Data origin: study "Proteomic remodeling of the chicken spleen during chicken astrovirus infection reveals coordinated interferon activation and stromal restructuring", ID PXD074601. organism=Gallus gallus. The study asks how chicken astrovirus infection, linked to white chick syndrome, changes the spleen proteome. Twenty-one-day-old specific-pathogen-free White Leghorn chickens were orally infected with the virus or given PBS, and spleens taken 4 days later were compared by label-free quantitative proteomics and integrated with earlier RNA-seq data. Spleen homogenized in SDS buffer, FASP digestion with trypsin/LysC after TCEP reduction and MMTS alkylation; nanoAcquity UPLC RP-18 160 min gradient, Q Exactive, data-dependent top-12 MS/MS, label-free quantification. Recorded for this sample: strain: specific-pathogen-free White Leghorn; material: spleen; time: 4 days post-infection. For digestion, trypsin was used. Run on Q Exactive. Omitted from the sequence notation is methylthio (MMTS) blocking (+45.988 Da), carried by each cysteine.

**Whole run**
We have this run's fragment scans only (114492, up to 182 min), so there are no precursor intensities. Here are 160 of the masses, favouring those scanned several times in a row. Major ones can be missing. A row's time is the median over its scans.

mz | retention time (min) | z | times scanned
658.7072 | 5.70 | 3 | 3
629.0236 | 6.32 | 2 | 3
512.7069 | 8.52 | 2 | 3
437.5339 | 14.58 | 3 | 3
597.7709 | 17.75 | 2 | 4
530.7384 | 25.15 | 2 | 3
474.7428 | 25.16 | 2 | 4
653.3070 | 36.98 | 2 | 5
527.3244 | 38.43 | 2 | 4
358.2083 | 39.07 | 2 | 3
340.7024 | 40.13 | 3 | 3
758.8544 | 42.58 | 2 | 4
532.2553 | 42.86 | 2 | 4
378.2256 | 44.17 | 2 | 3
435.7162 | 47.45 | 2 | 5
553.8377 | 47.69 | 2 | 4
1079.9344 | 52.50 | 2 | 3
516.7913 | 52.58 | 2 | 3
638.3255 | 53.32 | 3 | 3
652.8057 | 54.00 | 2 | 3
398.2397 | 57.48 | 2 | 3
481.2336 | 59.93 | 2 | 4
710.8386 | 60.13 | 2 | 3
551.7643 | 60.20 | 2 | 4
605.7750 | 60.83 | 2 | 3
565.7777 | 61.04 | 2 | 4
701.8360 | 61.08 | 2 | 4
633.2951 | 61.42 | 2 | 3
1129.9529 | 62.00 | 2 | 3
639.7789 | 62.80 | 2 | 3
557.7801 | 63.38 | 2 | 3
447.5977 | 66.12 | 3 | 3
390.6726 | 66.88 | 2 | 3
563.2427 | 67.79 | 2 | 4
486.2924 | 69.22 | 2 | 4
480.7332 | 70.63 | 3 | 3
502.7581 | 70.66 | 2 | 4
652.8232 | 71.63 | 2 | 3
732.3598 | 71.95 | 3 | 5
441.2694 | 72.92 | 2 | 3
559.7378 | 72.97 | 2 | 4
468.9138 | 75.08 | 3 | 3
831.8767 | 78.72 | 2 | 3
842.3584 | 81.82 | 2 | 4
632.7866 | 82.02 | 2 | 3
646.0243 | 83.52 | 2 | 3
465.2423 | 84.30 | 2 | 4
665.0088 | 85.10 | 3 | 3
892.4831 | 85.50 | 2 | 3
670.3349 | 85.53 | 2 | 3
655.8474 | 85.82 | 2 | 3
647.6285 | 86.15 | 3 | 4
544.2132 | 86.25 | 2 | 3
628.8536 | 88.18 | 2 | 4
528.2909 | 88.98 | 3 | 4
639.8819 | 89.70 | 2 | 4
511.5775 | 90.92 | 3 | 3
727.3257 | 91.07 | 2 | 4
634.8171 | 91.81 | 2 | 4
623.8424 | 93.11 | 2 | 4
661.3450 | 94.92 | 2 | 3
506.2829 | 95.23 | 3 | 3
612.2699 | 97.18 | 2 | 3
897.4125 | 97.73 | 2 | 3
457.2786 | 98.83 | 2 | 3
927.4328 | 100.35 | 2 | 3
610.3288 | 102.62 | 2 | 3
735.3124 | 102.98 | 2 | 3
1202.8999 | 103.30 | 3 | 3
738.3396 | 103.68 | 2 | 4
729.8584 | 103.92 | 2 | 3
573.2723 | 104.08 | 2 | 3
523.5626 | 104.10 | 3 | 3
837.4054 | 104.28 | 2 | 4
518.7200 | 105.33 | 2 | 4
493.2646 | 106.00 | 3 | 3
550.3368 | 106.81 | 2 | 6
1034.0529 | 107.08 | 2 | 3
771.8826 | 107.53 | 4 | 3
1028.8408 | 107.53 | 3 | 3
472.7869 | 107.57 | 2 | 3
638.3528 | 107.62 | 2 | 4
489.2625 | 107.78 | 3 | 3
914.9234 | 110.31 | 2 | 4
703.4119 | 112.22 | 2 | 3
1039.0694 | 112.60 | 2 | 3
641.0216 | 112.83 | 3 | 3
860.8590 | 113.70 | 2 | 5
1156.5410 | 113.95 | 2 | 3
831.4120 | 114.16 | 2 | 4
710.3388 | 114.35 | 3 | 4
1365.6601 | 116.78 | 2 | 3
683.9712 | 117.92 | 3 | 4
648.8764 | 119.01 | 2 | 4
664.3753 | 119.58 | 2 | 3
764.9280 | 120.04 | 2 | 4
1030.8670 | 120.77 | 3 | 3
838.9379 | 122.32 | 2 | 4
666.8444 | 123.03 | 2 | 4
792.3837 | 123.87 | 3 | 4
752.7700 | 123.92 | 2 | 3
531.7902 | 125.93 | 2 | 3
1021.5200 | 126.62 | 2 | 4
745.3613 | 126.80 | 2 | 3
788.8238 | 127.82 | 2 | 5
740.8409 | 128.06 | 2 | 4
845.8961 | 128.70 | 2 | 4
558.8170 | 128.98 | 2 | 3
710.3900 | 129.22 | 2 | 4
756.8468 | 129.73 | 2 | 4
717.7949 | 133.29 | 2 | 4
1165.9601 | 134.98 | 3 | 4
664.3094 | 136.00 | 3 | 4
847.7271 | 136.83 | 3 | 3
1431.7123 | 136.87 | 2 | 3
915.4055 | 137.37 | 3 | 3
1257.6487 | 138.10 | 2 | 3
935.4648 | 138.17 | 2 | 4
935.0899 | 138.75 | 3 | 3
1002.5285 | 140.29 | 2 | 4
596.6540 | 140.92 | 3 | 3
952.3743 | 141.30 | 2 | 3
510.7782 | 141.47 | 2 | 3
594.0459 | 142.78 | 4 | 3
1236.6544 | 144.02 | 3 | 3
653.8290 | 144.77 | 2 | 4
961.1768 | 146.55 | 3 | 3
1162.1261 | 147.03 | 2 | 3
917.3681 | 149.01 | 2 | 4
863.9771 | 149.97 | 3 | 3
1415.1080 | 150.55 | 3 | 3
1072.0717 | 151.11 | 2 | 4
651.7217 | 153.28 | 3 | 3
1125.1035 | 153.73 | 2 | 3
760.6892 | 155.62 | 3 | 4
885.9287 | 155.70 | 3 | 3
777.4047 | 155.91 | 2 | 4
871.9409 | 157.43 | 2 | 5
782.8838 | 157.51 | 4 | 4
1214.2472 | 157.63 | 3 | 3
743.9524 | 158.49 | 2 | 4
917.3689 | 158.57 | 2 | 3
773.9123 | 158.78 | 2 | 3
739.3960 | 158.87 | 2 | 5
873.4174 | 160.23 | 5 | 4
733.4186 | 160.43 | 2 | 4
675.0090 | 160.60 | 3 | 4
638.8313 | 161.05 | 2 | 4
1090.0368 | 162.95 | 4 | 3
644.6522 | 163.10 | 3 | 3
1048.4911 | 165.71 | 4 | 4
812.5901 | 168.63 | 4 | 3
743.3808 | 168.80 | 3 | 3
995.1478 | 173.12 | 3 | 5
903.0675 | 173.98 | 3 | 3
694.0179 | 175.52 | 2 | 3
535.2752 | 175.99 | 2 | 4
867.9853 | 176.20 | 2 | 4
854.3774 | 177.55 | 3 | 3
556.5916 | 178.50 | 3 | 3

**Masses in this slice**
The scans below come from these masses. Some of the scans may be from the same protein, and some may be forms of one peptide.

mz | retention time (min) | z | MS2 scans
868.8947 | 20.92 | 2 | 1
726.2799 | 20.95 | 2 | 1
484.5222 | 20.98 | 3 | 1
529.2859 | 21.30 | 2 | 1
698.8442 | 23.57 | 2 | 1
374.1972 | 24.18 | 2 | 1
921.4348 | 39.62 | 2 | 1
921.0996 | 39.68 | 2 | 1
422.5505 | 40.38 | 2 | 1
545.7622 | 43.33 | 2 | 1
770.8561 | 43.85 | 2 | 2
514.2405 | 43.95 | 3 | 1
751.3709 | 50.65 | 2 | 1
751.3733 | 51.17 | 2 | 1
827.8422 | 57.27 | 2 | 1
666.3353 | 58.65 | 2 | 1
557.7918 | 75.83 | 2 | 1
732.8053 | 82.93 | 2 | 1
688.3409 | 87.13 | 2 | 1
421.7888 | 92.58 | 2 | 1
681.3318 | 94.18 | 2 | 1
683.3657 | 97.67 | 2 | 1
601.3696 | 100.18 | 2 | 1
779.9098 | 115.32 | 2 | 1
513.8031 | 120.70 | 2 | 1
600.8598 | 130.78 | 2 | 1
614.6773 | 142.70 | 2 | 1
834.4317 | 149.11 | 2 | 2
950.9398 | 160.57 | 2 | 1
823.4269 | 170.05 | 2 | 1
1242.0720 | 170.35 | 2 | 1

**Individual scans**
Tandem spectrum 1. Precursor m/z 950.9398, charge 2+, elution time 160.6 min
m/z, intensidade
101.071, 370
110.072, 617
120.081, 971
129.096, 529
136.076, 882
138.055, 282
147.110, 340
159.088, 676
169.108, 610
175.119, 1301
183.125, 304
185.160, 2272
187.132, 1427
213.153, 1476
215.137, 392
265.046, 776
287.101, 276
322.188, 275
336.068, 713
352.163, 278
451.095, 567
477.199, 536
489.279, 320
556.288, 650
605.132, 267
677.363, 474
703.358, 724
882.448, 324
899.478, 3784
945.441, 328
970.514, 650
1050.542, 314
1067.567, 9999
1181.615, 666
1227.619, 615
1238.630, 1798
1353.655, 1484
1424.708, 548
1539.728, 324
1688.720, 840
Labelled peaks: 175.12 = y1, 322.19 = y2, 556.29 = y4, 703.36 = y5, 899.48 = y7, 970.51 = y8, 1067.57 = y9, 1181.62 = y10, 1238.63 = y11, 1353.66 = y12, 1424.71 = y13, 1539.73 = y14, 1688.72 = y15, 882.45 = y7-17, 1050.54 = y9-17, 287.10 = internal-DGN, 336.07 = internal-CDA, 451.10 = internal-CDAD, 120.08 = F immonium
Assignment: LVCDADGNPAPVFSFFR
Posterior probability: 99%

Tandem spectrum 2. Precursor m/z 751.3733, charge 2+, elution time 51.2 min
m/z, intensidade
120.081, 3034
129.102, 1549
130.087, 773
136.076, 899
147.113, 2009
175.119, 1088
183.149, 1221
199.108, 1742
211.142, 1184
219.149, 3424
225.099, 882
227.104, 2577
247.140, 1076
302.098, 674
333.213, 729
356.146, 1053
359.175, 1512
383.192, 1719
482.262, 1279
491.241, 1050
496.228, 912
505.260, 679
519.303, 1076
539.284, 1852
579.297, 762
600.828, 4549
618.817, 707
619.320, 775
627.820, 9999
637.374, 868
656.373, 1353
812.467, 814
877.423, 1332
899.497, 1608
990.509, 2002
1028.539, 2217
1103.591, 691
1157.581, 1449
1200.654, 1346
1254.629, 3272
Labelled peaks: 147.11 = y1, 877.42 = y7, 990.51 = y8, 1103.59 = y9, 1200.65 = y10, 600.83 = y10^2, 302.10 = b3, 129.10 = y1-18, 130.09 = y1-17
Assignment: N[Deamidated]GEPLLQEEDKTK
Posterior probability: 85%

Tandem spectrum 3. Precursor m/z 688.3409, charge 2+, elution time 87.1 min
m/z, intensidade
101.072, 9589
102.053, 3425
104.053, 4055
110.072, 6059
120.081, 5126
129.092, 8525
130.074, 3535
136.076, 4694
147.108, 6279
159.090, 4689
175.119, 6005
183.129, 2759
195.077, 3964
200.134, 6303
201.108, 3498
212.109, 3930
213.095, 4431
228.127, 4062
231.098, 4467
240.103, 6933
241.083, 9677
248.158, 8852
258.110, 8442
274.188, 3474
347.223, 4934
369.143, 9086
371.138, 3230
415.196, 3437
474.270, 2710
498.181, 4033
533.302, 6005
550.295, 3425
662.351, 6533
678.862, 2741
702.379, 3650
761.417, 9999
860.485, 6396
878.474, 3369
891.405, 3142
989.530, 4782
Labelled peaks: 248.16 = y2, 347.22 = y3, 533.30 = y4, 662.35 = y5, 761.42 = y6, 860.49 = y7, 989.53 = y8, 550.30 = y9-18^2, 241.08 = b2-18, 369.14 = b3-18, 498.18 = b4-18, 102.05 = a1, 231.10 = a2, 415.20 = internal-VEW, 159.09 = W immonium
Assignment: EEQEVVEWVTK
Posterior probability: 99%

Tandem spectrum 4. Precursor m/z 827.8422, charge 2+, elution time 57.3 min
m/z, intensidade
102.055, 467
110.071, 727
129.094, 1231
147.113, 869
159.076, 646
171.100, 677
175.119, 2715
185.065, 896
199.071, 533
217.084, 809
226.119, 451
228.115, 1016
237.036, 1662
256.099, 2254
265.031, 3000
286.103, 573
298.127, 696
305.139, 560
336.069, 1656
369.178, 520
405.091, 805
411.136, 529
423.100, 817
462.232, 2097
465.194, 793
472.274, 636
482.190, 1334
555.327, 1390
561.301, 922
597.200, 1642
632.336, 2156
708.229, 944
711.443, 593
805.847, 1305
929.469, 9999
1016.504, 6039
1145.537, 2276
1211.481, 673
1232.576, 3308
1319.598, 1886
Labelled peaks: 175.12 = y1, 462.23 = y4, 561.30 = y5, 632.34 = y6, 929.47 = y9, 1016.50 = y10, 1145.54 = y11, 1232.58 = y12, 1319.60 = y13, 265.03 = b2, 336.07 = b3, 423.10 = b4, 405.09 = b4-18, 237.04 = a2, 159.08 = internal-AS, 199.07 = internal-SE-18, 217.08 = internal-SE, 369.18 = internal-PAEA, 102.06 = E immonium
Assignment: DCASSESPAEAVGTER
Posterior probability: 90%

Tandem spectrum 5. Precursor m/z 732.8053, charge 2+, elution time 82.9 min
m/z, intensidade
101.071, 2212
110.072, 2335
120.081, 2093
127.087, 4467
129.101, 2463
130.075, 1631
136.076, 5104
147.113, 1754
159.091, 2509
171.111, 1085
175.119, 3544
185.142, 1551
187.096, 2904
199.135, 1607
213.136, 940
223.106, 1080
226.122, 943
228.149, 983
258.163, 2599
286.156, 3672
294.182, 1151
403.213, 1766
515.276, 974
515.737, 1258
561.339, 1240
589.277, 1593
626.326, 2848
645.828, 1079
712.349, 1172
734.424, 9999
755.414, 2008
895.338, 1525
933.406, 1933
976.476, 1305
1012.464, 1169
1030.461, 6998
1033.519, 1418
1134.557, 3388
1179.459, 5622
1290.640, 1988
Labelled peaks: 175.12 = y1, 403.21 = y3, 589.28 = y5, 933.41 = y8, 1030.46 = y9, 515.74 = y9^2, 1179.46 = y10, 286.16 = b2, 258.16 = a2, 159.09 = W immonium
Assignment: VWCPTNEGEPMR
Posterior probability: 99%

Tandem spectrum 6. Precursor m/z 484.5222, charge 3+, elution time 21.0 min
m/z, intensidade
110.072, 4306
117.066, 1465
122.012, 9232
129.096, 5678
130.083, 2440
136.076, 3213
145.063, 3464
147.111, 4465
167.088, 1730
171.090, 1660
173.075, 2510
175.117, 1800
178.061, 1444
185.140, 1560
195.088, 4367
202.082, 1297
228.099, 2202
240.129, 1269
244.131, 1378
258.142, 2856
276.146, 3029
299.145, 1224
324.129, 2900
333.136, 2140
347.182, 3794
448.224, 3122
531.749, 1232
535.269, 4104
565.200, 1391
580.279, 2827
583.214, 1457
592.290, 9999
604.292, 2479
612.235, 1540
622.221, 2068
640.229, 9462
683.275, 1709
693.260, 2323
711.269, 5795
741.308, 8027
Labelled peaks: 147.11 = y1, 535.27 = y5, 592.29 = y6, 195.09 = b2, 324.13 = b3, 583.21 = b6, 640.23 = b7, 711.27 = b8, 258.14 = y2-18, 565.20 = b6-18, 622.22 = b7-18, 693.26 = b8-18, 612.24 = a7, 683.28 = a8, 110.07 = H immonium
Assignment: GHESGDGACGSTAEK
Posterior probability: 99%

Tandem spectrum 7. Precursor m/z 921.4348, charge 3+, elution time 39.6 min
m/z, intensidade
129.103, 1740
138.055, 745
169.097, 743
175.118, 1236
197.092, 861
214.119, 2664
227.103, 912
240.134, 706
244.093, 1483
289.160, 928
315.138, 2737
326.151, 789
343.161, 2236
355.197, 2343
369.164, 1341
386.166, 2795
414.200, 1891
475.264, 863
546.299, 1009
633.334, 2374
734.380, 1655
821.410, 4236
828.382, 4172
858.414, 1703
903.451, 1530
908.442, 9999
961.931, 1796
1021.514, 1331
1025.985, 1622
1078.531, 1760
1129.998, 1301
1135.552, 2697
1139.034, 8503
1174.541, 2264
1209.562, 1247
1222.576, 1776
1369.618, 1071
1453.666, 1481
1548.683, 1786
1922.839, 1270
Labelled peaks: 175.12 = y1, 289.16 = y2, 475.26 = y4, 546.30 = y5, 633.33 = y6, 734.38 = y7, 821.41 = y8, 908.44 = y9, 1021.51 = y10, 1078.53 = y11, 1135.55 = y12, 1453.67 = y16, 1922.84 = y20, 961.93 = y20^2, 1025.99 = y21^2, 1139.03 = y23^2, 1174.54 = y24^2, 214.12 = b2, 343.16 = b3, 414.20 = b4, 197.09 = b2-17, 169.10 = internal-AP, 227.10 = internal-PE, 240.13 = internal-AAP, 244.09 = internal-NE, 355.20 = internal-PEK, 386.17 = internal-NEAA
Assignment: VNEAAPEKPQDESGSSGGISSTSASVNR at M+1
Posterior probability: 99%

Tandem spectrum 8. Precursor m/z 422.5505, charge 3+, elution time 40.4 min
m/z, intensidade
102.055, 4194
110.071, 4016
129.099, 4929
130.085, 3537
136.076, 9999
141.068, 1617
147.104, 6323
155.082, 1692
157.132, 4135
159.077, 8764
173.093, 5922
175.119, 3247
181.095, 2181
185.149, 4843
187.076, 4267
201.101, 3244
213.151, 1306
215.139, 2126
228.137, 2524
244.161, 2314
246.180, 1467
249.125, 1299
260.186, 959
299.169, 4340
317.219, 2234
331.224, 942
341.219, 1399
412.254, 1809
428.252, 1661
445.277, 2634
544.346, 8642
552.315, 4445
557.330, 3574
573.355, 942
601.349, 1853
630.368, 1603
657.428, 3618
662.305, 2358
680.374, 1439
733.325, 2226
Labelled peaks: 557.33 = y5, 130.09 = y1-17, 173.09 = a2, 102.06 = E immonium, 110.07 = H immonium
Assignment: AEELEHPEALK
Posterior probability: 60%

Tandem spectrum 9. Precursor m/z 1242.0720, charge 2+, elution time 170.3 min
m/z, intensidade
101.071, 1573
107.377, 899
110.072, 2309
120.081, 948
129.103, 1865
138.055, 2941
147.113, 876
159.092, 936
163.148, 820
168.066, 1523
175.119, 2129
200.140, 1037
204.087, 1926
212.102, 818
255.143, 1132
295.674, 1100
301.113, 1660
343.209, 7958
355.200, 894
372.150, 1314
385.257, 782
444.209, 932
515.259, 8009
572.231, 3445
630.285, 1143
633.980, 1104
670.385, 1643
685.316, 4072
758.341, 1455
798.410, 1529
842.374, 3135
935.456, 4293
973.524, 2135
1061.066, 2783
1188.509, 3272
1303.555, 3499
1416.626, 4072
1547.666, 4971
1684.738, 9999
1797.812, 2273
Labelled peaks: 175.12 = y1, 343.21 = y3, 515.26 = y5, 630.29 = y6, 758.34 = y7, 1188.51 = y11, 1303.56 = y12, 1416.63 = y13, 1547.67 = y14, 1684.74 = y15, 1797.81 = y16, 301.11 = b3, 372.15 = b4, 572.23 = b6, 685.32 = b7, 798.41 = b8, 935.46 = b9, 255.14 = y2-17, 101.07 = Q immonium, 110.07 = H immonium
Assignment: DGQAAELIHMIDAMVEQN[Deamidated]GDAPR at M+1
Posterior probability: 85%

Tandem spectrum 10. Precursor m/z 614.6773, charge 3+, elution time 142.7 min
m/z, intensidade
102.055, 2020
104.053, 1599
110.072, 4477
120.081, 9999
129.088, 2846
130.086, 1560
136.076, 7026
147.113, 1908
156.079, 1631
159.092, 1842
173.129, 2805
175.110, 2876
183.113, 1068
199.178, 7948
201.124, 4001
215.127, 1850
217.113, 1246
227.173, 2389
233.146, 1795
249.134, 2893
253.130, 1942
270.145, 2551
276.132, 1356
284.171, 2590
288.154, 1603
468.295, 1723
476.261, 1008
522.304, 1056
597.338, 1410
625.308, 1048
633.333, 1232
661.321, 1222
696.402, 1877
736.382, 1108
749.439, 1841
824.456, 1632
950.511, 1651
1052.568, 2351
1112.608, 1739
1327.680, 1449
Labelled peaks: 147.11 = y1, 284.17 = y2, 468.30 = y4, 597.34 = y5, 696.40 = y6, 824.46 = y7, 1052.57 = y9, 1327.68 = y11, 227.17 = b2, 130.09 = y1-17, 199.18 = a2, 173.13 = internal-LS-28, 183.11 = internal-LS-18, 201.12 = internal-LS, 270.15 = internal-LSS-18, 276.13 = internal-FQ, 288.15 = internal-LSS, 102.06 = E immonium, 110.07 = H immonium, 120.08 = F immonium
Assignment: LLSSLFQDLQVEALHK at M+1
Posterior probability: 99%

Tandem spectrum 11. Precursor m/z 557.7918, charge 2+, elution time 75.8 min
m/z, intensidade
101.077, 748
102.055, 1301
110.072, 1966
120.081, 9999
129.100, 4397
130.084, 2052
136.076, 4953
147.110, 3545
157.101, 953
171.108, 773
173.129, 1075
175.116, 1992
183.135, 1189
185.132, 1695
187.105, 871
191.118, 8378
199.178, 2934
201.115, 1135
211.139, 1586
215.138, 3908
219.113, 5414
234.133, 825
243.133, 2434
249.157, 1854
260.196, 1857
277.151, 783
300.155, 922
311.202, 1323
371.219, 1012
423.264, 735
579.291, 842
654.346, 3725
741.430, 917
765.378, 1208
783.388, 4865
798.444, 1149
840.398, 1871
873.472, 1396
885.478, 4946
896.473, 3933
Labelled peaks: 260.20 = y2, 423.26 = y3, 654.35 = y6, 783.39 = y7, 896.47 = y8, 219.11 = b2, 130.08 = y1-17, 765.38 = y7-18, 191.12 = a2, 215.14 = internal-IE-28, 243.13 = internal-IE, 300.16 = internal-IEG, 102.06 = E immonium, 120.08 = F immonium, 136.08 = Y immonium
Assignment: AFIEGSSYLK
Posterior probability: 99%

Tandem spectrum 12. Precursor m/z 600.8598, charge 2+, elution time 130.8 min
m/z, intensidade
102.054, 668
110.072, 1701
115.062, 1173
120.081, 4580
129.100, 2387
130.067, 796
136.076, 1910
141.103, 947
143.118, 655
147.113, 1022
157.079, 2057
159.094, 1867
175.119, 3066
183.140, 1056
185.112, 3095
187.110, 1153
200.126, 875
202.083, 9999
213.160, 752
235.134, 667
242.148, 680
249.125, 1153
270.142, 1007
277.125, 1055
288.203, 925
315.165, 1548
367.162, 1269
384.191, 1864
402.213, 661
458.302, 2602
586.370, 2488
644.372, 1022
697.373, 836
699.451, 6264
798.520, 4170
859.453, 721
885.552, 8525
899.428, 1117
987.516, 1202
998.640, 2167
Labelled peaks: 175.12 = y1, 288.20 = y2, 586.37 = y5, 699.45 = y6, 798.52 = y7, 885.55 = y8, 998.64 = y9, 202.08 = b2, 315.17 = b3, 384.19 = b4-18, 187.11 = internal-SV, 213.16 = internal-VL, 242.15 = internal-LQ
Assignment: SNLSVLQGLLR at M+1
Posterior probability: 99%

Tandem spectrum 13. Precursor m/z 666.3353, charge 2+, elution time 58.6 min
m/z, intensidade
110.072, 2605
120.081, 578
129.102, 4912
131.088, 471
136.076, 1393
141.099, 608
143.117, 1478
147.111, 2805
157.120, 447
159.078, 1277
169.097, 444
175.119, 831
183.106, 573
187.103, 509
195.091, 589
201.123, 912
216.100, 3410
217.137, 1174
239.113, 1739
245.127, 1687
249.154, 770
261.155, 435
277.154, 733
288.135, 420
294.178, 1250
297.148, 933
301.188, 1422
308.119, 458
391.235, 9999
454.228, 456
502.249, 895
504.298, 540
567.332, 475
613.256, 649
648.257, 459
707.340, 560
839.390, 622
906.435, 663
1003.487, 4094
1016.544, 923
Labelled peaks: 147.11 = y1, 391.24 = y3, 707.34 = y6, 906.44 = y8, 1003.49 = y9, 502.25 = y9^2, 159.08 = b2, 216.10 = b3, 129.10 = y1-18, 169.10 = internal-PA, 613.26 = internal-PAQSND
Assignment: SAGIPAQSNDMLK
Posterior probability: 99%

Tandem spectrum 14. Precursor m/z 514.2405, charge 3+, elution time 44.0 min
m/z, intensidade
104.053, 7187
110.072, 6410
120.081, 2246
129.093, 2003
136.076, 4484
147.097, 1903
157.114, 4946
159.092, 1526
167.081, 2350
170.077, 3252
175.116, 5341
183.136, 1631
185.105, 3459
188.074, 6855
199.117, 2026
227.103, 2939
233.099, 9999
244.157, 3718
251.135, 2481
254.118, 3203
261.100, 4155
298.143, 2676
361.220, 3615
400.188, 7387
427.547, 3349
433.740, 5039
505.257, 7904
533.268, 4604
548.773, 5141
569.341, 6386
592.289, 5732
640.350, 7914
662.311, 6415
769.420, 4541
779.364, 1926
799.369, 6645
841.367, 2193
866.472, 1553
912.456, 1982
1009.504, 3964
Labelled peaks: 175.12 = y1, 361.22 = y3, 533.27 = y5, 662.31 = y6, 799.37 = y7, 400.19 = y7^2, 912.46 = y8, 1009.50 = y9, 505.26 = y9^2, 548.77 = y10^2, 592.29 = y11^2, 427.55 = y12^3, 233.10 = a2, 227.10 = internal-EP, 104.05 = M immonium, 110.07 = H immonium
Assignment: MEPSSPLHEGDSVR
Posterior probability: 99%

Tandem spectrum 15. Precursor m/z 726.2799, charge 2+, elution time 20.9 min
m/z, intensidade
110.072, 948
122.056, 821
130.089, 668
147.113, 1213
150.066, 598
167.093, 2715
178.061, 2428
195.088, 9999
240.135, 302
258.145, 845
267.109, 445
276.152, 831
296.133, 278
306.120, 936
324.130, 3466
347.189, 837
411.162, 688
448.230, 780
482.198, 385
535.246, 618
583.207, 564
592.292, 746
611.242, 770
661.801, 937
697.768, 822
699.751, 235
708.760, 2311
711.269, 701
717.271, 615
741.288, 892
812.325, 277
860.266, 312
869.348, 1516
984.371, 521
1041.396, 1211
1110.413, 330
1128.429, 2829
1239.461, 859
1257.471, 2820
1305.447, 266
Same neutral mass as scan 6, in a different charge state and at about the same time. Shared peaks include that scan's b2, b3, b6, b8, y1 and y6.
Labelled peaks: 147.11 = y1, 276.15 = y2, 347.19 = y3, 592.29 = y6, 741.29 = y7, 812.33 = y8, 869.35 = y9, 984.37 = y10, 1041.40 = y11, 1128.43 = y12, 1257.47 = y13, 697.77 = y14^2, 195.09 = b2, 324.13 = b3, 411.16 = b4, 583.21 = b6, 711.27 = b8, 860.27 = b9, 1305.45 = b14, 130.09 = y1-17, 258.15 = y2-18, 1110.41 = y12-18, 1239.46 = y13-18, 306.12 = b3-18, 167.09 = a2, 296.13 = a3, 717.27 = p-18^2, 267.11 = internal-HE, 110.07 = H immonium
Assignment: GHESGDGACGSTAEK
Posterior probability: 99%

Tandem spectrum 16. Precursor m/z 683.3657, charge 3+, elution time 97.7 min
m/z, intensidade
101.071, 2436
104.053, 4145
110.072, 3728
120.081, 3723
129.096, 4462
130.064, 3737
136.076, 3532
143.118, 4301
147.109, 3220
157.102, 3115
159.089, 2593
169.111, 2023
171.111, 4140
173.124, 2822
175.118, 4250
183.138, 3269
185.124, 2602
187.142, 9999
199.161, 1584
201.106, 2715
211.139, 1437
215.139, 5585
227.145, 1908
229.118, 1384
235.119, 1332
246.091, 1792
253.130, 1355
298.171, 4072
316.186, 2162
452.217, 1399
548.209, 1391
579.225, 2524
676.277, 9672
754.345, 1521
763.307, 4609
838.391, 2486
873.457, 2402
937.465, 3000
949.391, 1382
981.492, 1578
Labelled peaks: no ion series assigned
Assignment: unassigned

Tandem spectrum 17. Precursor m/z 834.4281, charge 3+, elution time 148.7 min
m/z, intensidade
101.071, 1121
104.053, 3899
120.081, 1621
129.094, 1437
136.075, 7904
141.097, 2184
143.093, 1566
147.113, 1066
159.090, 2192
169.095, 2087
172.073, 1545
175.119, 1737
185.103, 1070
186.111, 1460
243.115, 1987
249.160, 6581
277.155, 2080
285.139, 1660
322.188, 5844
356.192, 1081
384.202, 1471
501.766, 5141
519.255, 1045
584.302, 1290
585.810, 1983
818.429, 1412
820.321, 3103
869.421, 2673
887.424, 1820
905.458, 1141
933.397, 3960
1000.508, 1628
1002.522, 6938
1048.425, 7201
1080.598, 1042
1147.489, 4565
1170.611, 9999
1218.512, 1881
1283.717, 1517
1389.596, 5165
Labelled peaks: 147.11 = y1, 818.43 = y7, 905.46 = y8, 1002.52 = y9, 501.77 = y9^2, 1170.61 = y11, 585.81 = y11^2, 584.30 = b6, 887.42 = b9, 1000.51 = b10, 869.42 = b9-18, 356.19 = internal-VQQ, 101.07 = Q immonium, 104.05 = M immonium
Assignment: AAAQELATMLLSMPAPSSVQQQTK
Posterior probability: 90%

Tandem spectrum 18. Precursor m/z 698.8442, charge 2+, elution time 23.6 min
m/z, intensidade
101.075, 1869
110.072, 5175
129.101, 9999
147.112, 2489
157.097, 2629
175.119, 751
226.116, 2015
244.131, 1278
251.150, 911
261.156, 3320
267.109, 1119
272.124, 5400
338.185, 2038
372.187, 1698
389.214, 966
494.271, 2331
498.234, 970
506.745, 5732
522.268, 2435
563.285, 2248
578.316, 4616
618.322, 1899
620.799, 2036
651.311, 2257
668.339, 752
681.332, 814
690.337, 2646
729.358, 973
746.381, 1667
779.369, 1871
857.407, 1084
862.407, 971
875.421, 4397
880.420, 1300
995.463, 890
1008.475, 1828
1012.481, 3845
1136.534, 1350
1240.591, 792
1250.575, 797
Labelled peaks: 147.11 = y1, 261.16 = y2, 389.21 = y3, 618.32 = y5, 746.38 = y6, 875.42 = y7, 1012.48 = y8, 506.75 = y8^2, 563.29 = y9^2, 1240.59 = y10, 620.80 = y10^2, 157.10 = b2, 272.12 = b3, 522.27 = b5, 651.31 = b6, 779.37 = b7, 880.42 = b8, 1008.48 = b9, 1136.53 = b10, 1250.58 = b11, 372.19 = y3-17, 729.36 = y6-17, 857.41 = y7-18, 995.46 = y8-17, 498.23 = y8-17^2, 862.41 = b8-18, 129.10 = a2, 244.13 = a3, 494.27 = a5, 690.34 = p-17^2, 251.15 = internal-LH, 267.11 = internal-HE, 110.07 = H immonium
Assignment: GVDLHEQTQQNK
Posterior probability: 99%

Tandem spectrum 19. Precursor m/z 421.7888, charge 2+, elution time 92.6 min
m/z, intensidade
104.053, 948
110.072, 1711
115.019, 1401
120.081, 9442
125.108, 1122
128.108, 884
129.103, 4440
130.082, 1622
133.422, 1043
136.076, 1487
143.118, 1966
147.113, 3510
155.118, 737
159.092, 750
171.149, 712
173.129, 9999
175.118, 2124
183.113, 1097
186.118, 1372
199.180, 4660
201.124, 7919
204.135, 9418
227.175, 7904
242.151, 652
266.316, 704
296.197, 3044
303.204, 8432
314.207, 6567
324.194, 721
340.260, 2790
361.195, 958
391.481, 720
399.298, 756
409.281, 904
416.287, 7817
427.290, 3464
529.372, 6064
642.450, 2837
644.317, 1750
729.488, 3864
Labelled peaks: 147.11 = y1, 204.14 = y2, 303.20 = y3, 416.29 = y4, 529.37 = y5, 642.45 = y6, 729.49 = y7, 201.12 = b2, 314.21 = b3, 427.29 = b4, 129.10 = y1-18, 183.11 = b2-18, 296.20 = b3-18, 409.28 = b4-18, 173.13 = a2, 399.30 = a4, 199.18 = internal-II-28, 227.18 = internal-II, 340.26 = internal-IIL
Assignment: LSIILVGK
Posterior probability: 99%

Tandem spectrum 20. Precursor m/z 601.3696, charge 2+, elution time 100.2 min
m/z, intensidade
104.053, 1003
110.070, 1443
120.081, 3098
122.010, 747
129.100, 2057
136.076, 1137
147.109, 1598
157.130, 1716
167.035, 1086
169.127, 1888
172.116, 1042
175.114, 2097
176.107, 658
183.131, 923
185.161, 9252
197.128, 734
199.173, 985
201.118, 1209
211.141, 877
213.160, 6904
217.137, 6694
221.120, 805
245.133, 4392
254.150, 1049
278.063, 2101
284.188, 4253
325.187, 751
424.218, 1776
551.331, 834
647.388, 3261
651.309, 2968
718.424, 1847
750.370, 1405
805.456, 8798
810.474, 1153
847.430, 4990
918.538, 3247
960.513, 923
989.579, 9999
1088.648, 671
Labelled peaks: 647.39 = y5, 718.42 = y6, 805.46 = y7, 918.54 = y8, 989.58 = y9, 1088.65 = y10, 213.16 = b2, 136.08 = Y immonium
Assignment: IVAISAPLYVR
Posterior probability: 99%

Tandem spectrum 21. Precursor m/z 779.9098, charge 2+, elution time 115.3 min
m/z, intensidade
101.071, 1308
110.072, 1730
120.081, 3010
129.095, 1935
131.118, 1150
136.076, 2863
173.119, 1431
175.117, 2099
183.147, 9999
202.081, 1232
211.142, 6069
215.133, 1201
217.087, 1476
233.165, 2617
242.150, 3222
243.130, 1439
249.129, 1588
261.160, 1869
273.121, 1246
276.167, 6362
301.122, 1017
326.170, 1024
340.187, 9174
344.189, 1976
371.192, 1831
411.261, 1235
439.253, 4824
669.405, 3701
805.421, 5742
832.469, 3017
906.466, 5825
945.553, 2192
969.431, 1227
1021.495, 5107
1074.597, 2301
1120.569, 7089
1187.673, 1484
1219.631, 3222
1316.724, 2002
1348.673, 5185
Labelled peaks: 175.12 = y1, 276.17 = y2, 805.42 = y7, 906.47 = y8, 1021.50 = y9, 1120.57 = y10, 1219.63 = y11, 1348.67 = y12, 211.14 = b2, 340.19 = b3, 439.25 = b4, 183.15 = a2, 411.26 = a4, 233.17 = internal-LF-28, 261.16 = internal-LF, 120.08 = F immonium
Assignment: PIEVVDTPGLFDTR
Posterior probability: 99%

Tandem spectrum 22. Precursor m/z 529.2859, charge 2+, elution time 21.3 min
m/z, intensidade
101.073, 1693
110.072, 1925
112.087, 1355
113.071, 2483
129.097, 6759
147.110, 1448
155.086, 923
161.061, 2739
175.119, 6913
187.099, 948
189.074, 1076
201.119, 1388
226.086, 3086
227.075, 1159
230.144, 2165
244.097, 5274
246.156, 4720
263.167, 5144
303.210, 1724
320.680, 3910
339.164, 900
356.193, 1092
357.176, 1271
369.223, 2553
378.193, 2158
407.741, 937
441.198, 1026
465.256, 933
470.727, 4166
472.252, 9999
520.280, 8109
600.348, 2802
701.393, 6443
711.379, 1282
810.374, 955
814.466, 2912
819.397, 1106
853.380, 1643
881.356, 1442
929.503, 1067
Labelled peaks: 175.12 = y1, 246.16 = y2, 472.25 = y4, 600.35 = y5, 701.39 = y6, 407.74 = y7^2, 929.50 = y8, 465.26 = y8^2, 244.10 = b2, 357.18 = b3, 226.09 = b2-18, 339.16 = b3-18, 441.20 = b4-17, 101.07 = a1, 520.28 = p-18^2, 112.09 = R-17 immonium
Assignment: QDITKPEAR
Posterior probability: 99%

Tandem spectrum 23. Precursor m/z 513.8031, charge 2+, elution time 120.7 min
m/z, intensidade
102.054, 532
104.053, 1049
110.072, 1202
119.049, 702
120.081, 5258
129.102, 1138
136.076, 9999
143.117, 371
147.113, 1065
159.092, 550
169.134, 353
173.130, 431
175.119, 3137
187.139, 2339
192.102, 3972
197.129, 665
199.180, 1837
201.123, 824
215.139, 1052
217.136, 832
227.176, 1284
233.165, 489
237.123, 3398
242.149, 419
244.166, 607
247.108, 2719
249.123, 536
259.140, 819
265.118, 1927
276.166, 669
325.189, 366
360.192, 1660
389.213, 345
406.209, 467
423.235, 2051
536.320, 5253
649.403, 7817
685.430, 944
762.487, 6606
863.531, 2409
Labelled peaks: 175.12 = y1, 276.17 = y2, 423.24 = y3, 536.32 = y4, 649.40 = y5, 762.49 = y6, 863.53 = y7, 265.12 = b2, 259.14 = y2-17, 406.21 = y3-17, 247.11 = b2-18, 360.19 = b3-18, 237.12 = a2, 197.13 = internal-TI-18, 199.18 = internal-IL-28, 215.14 = internal-TI, 227.18 = internal-IL, 249.12 = internal-FT, 120.08 = F immonium, 136.08 = Y immonium
Assignment: YTILLFTR
Posterior probability: 99%

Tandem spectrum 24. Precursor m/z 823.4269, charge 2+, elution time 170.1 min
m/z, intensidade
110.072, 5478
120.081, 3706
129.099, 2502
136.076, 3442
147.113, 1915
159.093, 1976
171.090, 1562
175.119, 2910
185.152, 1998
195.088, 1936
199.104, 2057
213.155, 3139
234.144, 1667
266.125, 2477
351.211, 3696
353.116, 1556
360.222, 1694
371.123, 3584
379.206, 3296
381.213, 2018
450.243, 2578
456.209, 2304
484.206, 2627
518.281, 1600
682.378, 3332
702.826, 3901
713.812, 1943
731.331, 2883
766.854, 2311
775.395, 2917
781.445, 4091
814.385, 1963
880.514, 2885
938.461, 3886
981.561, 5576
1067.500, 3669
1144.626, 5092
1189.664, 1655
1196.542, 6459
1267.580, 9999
Labelled peaks: 147.11 = y1, 234.14 = y2, 381.21 = y3, 682.38 = y6, 781.45 = y7, 880.51 = y8, 981.56 = y9, 1144.63 = y10, 371.12 = b4-18, 484.21 = b5-18, 120.08 = F immonium, 136.08 = Y immonium
Assignment: ESN[Deamidated]GLYTVVSTLFSK
Posterior probability: 85%

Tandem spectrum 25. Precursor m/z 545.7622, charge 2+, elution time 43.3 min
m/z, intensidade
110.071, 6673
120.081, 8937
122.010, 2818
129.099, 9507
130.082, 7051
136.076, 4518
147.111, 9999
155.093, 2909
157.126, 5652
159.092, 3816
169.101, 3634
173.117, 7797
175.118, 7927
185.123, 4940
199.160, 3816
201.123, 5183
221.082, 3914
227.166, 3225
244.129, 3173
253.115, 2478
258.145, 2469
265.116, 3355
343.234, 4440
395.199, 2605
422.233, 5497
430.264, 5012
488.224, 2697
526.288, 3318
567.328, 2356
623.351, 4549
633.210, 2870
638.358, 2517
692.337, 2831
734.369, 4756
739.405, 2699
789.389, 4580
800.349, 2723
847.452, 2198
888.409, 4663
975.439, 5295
Labelled peaks: 147.11 = y1, 343.23 = y3, 430.26 = y4, 567.33 = y5, 638.36 = y6, 739.41 = y7, 888.41 = y8, 975.44 = y9, 488.22 = y9^2, 201.12 = b2, 110.07 = H immonium
Assignment: LSCTAHSPVK at M+2
Posterior probability: 90%

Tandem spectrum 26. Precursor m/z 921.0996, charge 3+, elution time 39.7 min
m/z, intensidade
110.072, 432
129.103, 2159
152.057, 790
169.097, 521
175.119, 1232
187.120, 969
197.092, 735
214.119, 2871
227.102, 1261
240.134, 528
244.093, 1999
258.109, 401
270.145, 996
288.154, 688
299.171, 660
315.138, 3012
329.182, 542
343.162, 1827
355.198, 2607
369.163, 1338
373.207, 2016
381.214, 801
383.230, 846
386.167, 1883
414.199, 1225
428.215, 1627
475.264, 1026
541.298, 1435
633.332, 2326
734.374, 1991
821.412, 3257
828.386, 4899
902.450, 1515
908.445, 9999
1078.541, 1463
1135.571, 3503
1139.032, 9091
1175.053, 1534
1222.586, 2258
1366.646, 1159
Labelled peaks: 175.12 = y1, 475.26 = y4, 633.33 = y6, 734.37 = y7, 821.41 = y8, 908.45 = y9, 1078.54 = y11, 1135.57 = y12, 1366.65 = y15, 1139.03 = y23^2, 214.12 = b2, 343.16 = b3, 414.20 = b4, 197.09 = b2-17, 169.10 = internal-AP, 227.10 = internal-PE, 240.13 = internal-AAP, 244.09 = internal-NE, 270.15 = internal-ISS-18, 288.15 = internal-ISS, 355.20 = internal-PEK, 386.17 = internal-NEAA
Assignment: VNEAAPEKPQDESGSSGGISSTSASVNR
Posterior probability: 99%

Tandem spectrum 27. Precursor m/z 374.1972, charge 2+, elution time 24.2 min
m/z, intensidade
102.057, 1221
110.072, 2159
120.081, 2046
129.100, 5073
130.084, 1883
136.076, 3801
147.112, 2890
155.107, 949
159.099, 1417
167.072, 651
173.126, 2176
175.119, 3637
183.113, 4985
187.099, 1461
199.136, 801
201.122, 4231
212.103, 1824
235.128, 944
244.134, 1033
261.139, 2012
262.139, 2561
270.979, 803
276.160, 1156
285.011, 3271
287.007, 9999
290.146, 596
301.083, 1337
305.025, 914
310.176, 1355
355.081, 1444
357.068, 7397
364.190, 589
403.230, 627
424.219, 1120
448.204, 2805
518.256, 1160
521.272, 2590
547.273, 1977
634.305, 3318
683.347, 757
Labelled peaks: 147.11 = y1, 262.14 = y2, 448.20 = y4, 547.27 = y5, 634.31 = y6, 201.12 = b2, 129.10 = y1-18, 130.08 = y1-17, 183.11 = b2-18, 173.13 = a2
Assignment: LSVGEDK
Posterior probability: 98%

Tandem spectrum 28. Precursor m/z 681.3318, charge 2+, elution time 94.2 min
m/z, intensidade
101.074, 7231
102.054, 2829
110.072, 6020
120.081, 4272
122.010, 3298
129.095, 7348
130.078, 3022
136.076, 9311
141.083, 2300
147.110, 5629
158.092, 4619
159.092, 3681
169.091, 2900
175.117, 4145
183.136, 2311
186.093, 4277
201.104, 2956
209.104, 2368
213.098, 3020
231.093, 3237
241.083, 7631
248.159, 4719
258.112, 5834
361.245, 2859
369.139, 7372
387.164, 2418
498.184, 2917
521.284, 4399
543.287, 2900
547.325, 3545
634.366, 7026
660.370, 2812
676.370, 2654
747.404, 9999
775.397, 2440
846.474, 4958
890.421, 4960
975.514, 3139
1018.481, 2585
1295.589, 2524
Labelled peaks: 248.16 = y2, 361.25 = y3, 547.33 = y4, 676.37 = y5, 747.40 = y6, 846.47 = y7, 975.51 = y8, 543.29 = y9-18^2, 241.08 = b2-18, 369.14 = b3-18, 498.18 = b4-18, 102.05 = a1, 387.16 = internal-AEW, 159.09 = W immonium
Assignment: EEQEVAEWLTK
Posterior probability: 99%

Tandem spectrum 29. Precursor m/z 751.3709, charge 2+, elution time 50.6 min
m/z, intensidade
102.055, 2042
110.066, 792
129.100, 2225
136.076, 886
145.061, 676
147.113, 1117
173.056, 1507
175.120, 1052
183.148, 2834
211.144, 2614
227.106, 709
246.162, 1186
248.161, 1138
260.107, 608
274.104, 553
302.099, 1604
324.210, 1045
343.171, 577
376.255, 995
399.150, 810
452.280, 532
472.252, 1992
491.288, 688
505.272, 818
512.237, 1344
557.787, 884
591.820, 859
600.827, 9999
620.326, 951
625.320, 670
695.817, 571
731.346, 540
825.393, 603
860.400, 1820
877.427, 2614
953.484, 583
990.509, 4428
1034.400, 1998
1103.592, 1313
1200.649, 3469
The same precursor as scan 2. Recurring here: scan 2's b3, y1, y7, y8, y9, y10 and y10^2.
Labelled peaks: 147.11 = y1, 248.16 = y2, 376.26 = y3, 491.29 = y4, 620.33 = y5, 877.43 = y7, 990.51 = y8, 1103.59 = y9, 1200.65 = y10, 600.83 = y10^2, 173.06 = b2, 302.10 = b3, 399.15 = b4, 512.24 = b5, 625.32 = b6, 860.40 = y7-17, 591.82 = y10-18^2, 145.06 = a2, 274.10 = a3, 183.15 = internal-PL-28, 211.14 = internal-PL, 102.06 = E immonium
Assignment: N[Deamidated]GEPLLQEEDKTK
Posterior probability: 98%

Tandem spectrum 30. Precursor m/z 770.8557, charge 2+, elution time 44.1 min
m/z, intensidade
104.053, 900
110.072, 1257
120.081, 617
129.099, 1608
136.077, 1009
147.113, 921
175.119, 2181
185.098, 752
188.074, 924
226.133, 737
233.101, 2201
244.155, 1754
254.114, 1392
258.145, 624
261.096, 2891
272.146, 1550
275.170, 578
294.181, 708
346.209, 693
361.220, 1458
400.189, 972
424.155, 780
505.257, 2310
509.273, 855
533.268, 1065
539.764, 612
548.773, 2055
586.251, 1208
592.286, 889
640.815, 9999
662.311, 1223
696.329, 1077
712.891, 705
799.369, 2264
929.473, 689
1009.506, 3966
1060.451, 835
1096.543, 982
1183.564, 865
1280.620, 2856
Same neutral mass as scan 14, at another charge and at about the same time. The peaks in common include that scan's y5, y6, y7, y7^2, y9, y9^2, y10^2 and y11^2.
Labelled peaks: 175.12 = y1, 361.22 = y3, 533.27 = y5, 662.31 = y6, 799.37 = y7, 400.19 = y7^2, 1009.51 = y9, 505.26 = y9^2, 1096.54 = y10, 548.77 = y10^2, 1183.56 = y11, 592.29 = y11^2, 1280.62 = y12, 640.82 = y12^2, 539.76 = y10-18^2, 696.33 = y13-18^2, 104.05 = M immonium, 110.07 = H immonium
Assignment: MEPSSPLHEGDSVR
Posterior probability: 99%

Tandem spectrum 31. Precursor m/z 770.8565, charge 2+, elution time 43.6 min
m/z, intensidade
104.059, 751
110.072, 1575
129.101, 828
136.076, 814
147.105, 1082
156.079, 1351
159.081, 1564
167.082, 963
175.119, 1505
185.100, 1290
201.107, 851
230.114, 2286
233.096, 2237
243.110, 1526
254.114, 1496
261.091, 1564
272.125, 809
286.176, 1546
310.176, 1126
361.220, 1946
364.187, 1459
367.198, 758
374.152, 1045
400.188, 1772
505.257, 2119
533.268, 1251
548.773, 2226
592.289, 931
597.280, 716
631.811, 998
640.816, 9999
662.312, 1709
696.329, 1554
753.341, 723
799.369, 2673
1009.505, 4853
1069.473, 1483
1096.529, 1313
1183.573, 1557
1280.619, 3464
Same neutral mass as scan 14, at another charge and at about the same time. The peaks in common include scan 14's y5, y6, y7, y7^2, y9, y9^2, y10^2 and y11^2.
Labelled peaks: 175.12 = y1, 361.22 = y3, 533.27 = y5, 662.31 = y6, 799.37 = y7, 400.19 = y7^2, 1009.51 = y9, 505.26 = y9^2, 1096.53 = y10, 548.77 = y10^2, 1183.57 = y11, 592.29 = y11^2, 1280.62 = y12, 640.82 = y12^2, 261.09 = b2, 631.81 = y12-18^2, 696.33 = y13-18^2, 233.10 = a2, 254.11 = internal-PSS-18, 272.13 = internal-PSS, 110.07 = H immonium
Assignment: MEPSSPLHEGDSVR
Posterior probability: 99%

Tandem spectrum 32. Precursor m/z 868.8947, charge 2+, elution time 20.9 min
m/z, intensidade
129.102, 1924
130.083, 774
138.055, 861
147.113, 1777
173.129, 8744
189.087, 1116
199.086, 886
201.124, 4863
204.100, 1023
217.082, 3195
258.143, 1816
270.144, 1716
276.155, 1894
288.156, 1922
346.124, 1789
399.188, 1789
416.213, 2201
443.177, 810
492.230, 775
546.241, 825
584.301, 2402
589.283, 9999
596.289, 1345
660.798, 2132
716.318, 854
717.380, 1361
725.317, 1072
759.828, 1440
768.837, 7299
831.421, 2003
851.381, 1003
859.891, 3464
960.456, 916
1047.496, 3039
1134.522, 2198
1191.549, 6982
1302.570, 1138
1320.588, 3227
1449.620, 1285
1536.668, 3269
Labelled peaks: 147.11 = y1, 276.16 = y2, 492.23 = y4, 589.28 = y5, 717.38 = y6, 831.42 = y7, 960.46 = y8, 1047.50 = y9, 1134.52 = y10, 1191.55 = y11, 1320.59 = y12, 660.80 = y12^2, 725.32 = y13^2, 1536.67 = y14, 768.84 = y14^2, 201.12 = b2, 288.16 = b3, 546.24 = b5, 129.10 = y1-18, 258.14 = y2-18, 1302.57 = y12-18, 716.32 = y13-18^2, 759.83 = y14-18^2, 270.14 = b3-18, 399.19 = b4-18, 173.13 = a2, 859.89 = p-18^2, 189.09 = internal-SE-28, 217.08 = internal-SE, 346.12 = internal-SEE, 443.18 = internal-PSEE
Assignment: SLSEEGSSENKPSEEK
Posterior probability: 99%

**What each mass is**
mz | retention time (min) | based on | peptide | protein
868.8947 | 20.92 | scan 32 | SLSEEGSSENKPSEEK | UBR4
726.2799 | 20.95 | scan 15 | GHESGDGACGSTAEK | GIMAP8
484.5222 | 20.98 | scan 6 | GHESGDGACGSTAEK | GIMAP8
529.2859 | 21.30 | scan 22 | QDITKPEAR | Cell surface glycoprotein MUC18 (Q90880)
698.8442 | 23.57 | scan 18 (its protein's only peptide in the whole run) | GVDLHEQTQQNK | RAB5B (rests on one peptide)
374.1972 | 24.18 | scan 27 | LSVGEDK | Cell surface glycoprotein MUC18 (Q90880)
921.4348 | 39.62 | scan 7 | VNEAAPEKPQDESGSSGGISSTSASVNR at M+1 | UBR4
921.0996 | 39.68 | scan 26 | VNEAAPEKPQDESGSSGGISSTSASVNR | UBR4
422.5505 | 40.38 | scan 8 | AEELEHPEALK (uncertain) | GIMAP8, if the peptide is right
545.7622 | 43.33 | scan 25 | LSCTAHSPVK at M+2 | Cell surface glycoprotein MUC18 (Q90880)
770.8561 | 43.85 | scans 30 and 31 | MEPSSPLHEGDSVR | Cell surface glycoprotein MUC18 (Q90880)
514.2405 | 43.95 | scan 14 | MEPSSPLHEGDSVR | Cell surface glycoprotein MUC18 (Q90880)
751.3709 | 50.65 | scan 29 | N[Deamidated]GEPLLQEEDKTK | Cell surface glycoprotein MUC18 (Q90880)
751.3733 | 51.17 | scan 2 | N[Deamidated]GEPLLQEEDKTK | Cell surface glycoprotein MUC18 (Q90880)
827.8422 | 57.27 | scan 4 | DCASSESPAEAVGTER | GIMAP8
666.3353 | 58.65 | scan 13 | SAGIPAQSNDMLK | Cell surface glycoprotein MUC18 (Q90880)
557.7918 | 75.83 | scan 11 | AFIEGSSYLK | GIMAP8
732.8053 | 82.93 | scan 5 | VWCPTNEGEPMR | UBR4
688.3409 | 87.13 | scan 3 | EEQEVVEWVTK | GIMAP8
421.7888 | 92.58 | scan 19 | LSIILVGK | GIMAP8
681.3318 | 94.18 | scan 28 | EEQEVAEWLTK | GIMAP8
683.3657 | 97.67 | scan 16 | no label | -
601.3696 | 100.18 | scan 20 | IVAISAPLYVR | Cell surface glycoprotein MUC18 (Q90880)
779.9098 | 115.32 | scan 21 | PIEVVDTPGLFDTR | a variant or close relative of GIMAP8
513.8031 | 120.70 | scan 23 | YTILLFTR | GIMAP8
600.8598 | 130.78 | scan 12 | SNLSVLQGLLR at M+1 | UBR4
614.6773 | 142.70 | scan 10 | LLSSLFQDLQVEALHK at M+1 | UBR4
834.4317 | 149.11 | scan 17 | AAAQELATMLLSMPAPSSVQQQTK | UBR4
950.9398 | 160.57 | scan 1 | LVCDADGNPAPVFSFFR | Cell surface glycoprotein MUC18 (Q90880)
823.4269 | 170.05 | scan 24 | ESN[Deamidated]GLYTVVSTLFSK | Cell surface glycoprotein MUC18 (Q90880)
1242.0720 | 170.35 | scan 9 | DGQAAELIHMIDAMVEQN[Deamidated]GDAPR at M+1 | GIMAP8

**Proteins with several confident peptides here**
- Scans 1, 2, 13, 14, 20, 22, 24, 25, 27, 29, 30 and 31: 9 peptides of Cell surface glycoprotein MUC18 (Q90880). These scans cover residues 104-110, 159-171, 191-203, 211-225, 285-301, 366-389, 449-459 and 576-584 of its 626 residues.
- Scans 3, 4, 6, 9, 11, 15, 19, 21, 23 and 28: 9 peptides of GTPase IMAP family member 8 (GIMAP8, A0A8V1ADB3) or of its close relatives. Scan 8 may belong here too.
- Scans 5, 7, 10, 12, 17, 26 and 32: 6 peptides of Ubiquitin protein ligase E3 component n-recognin 4 (UBR4, A0A8V0ZKZ2). These scans cover residues 466-481, 1161-1176, 2495-2518, 3761-3788, 4422-4433 and 4602-4612 of its 5177 residues.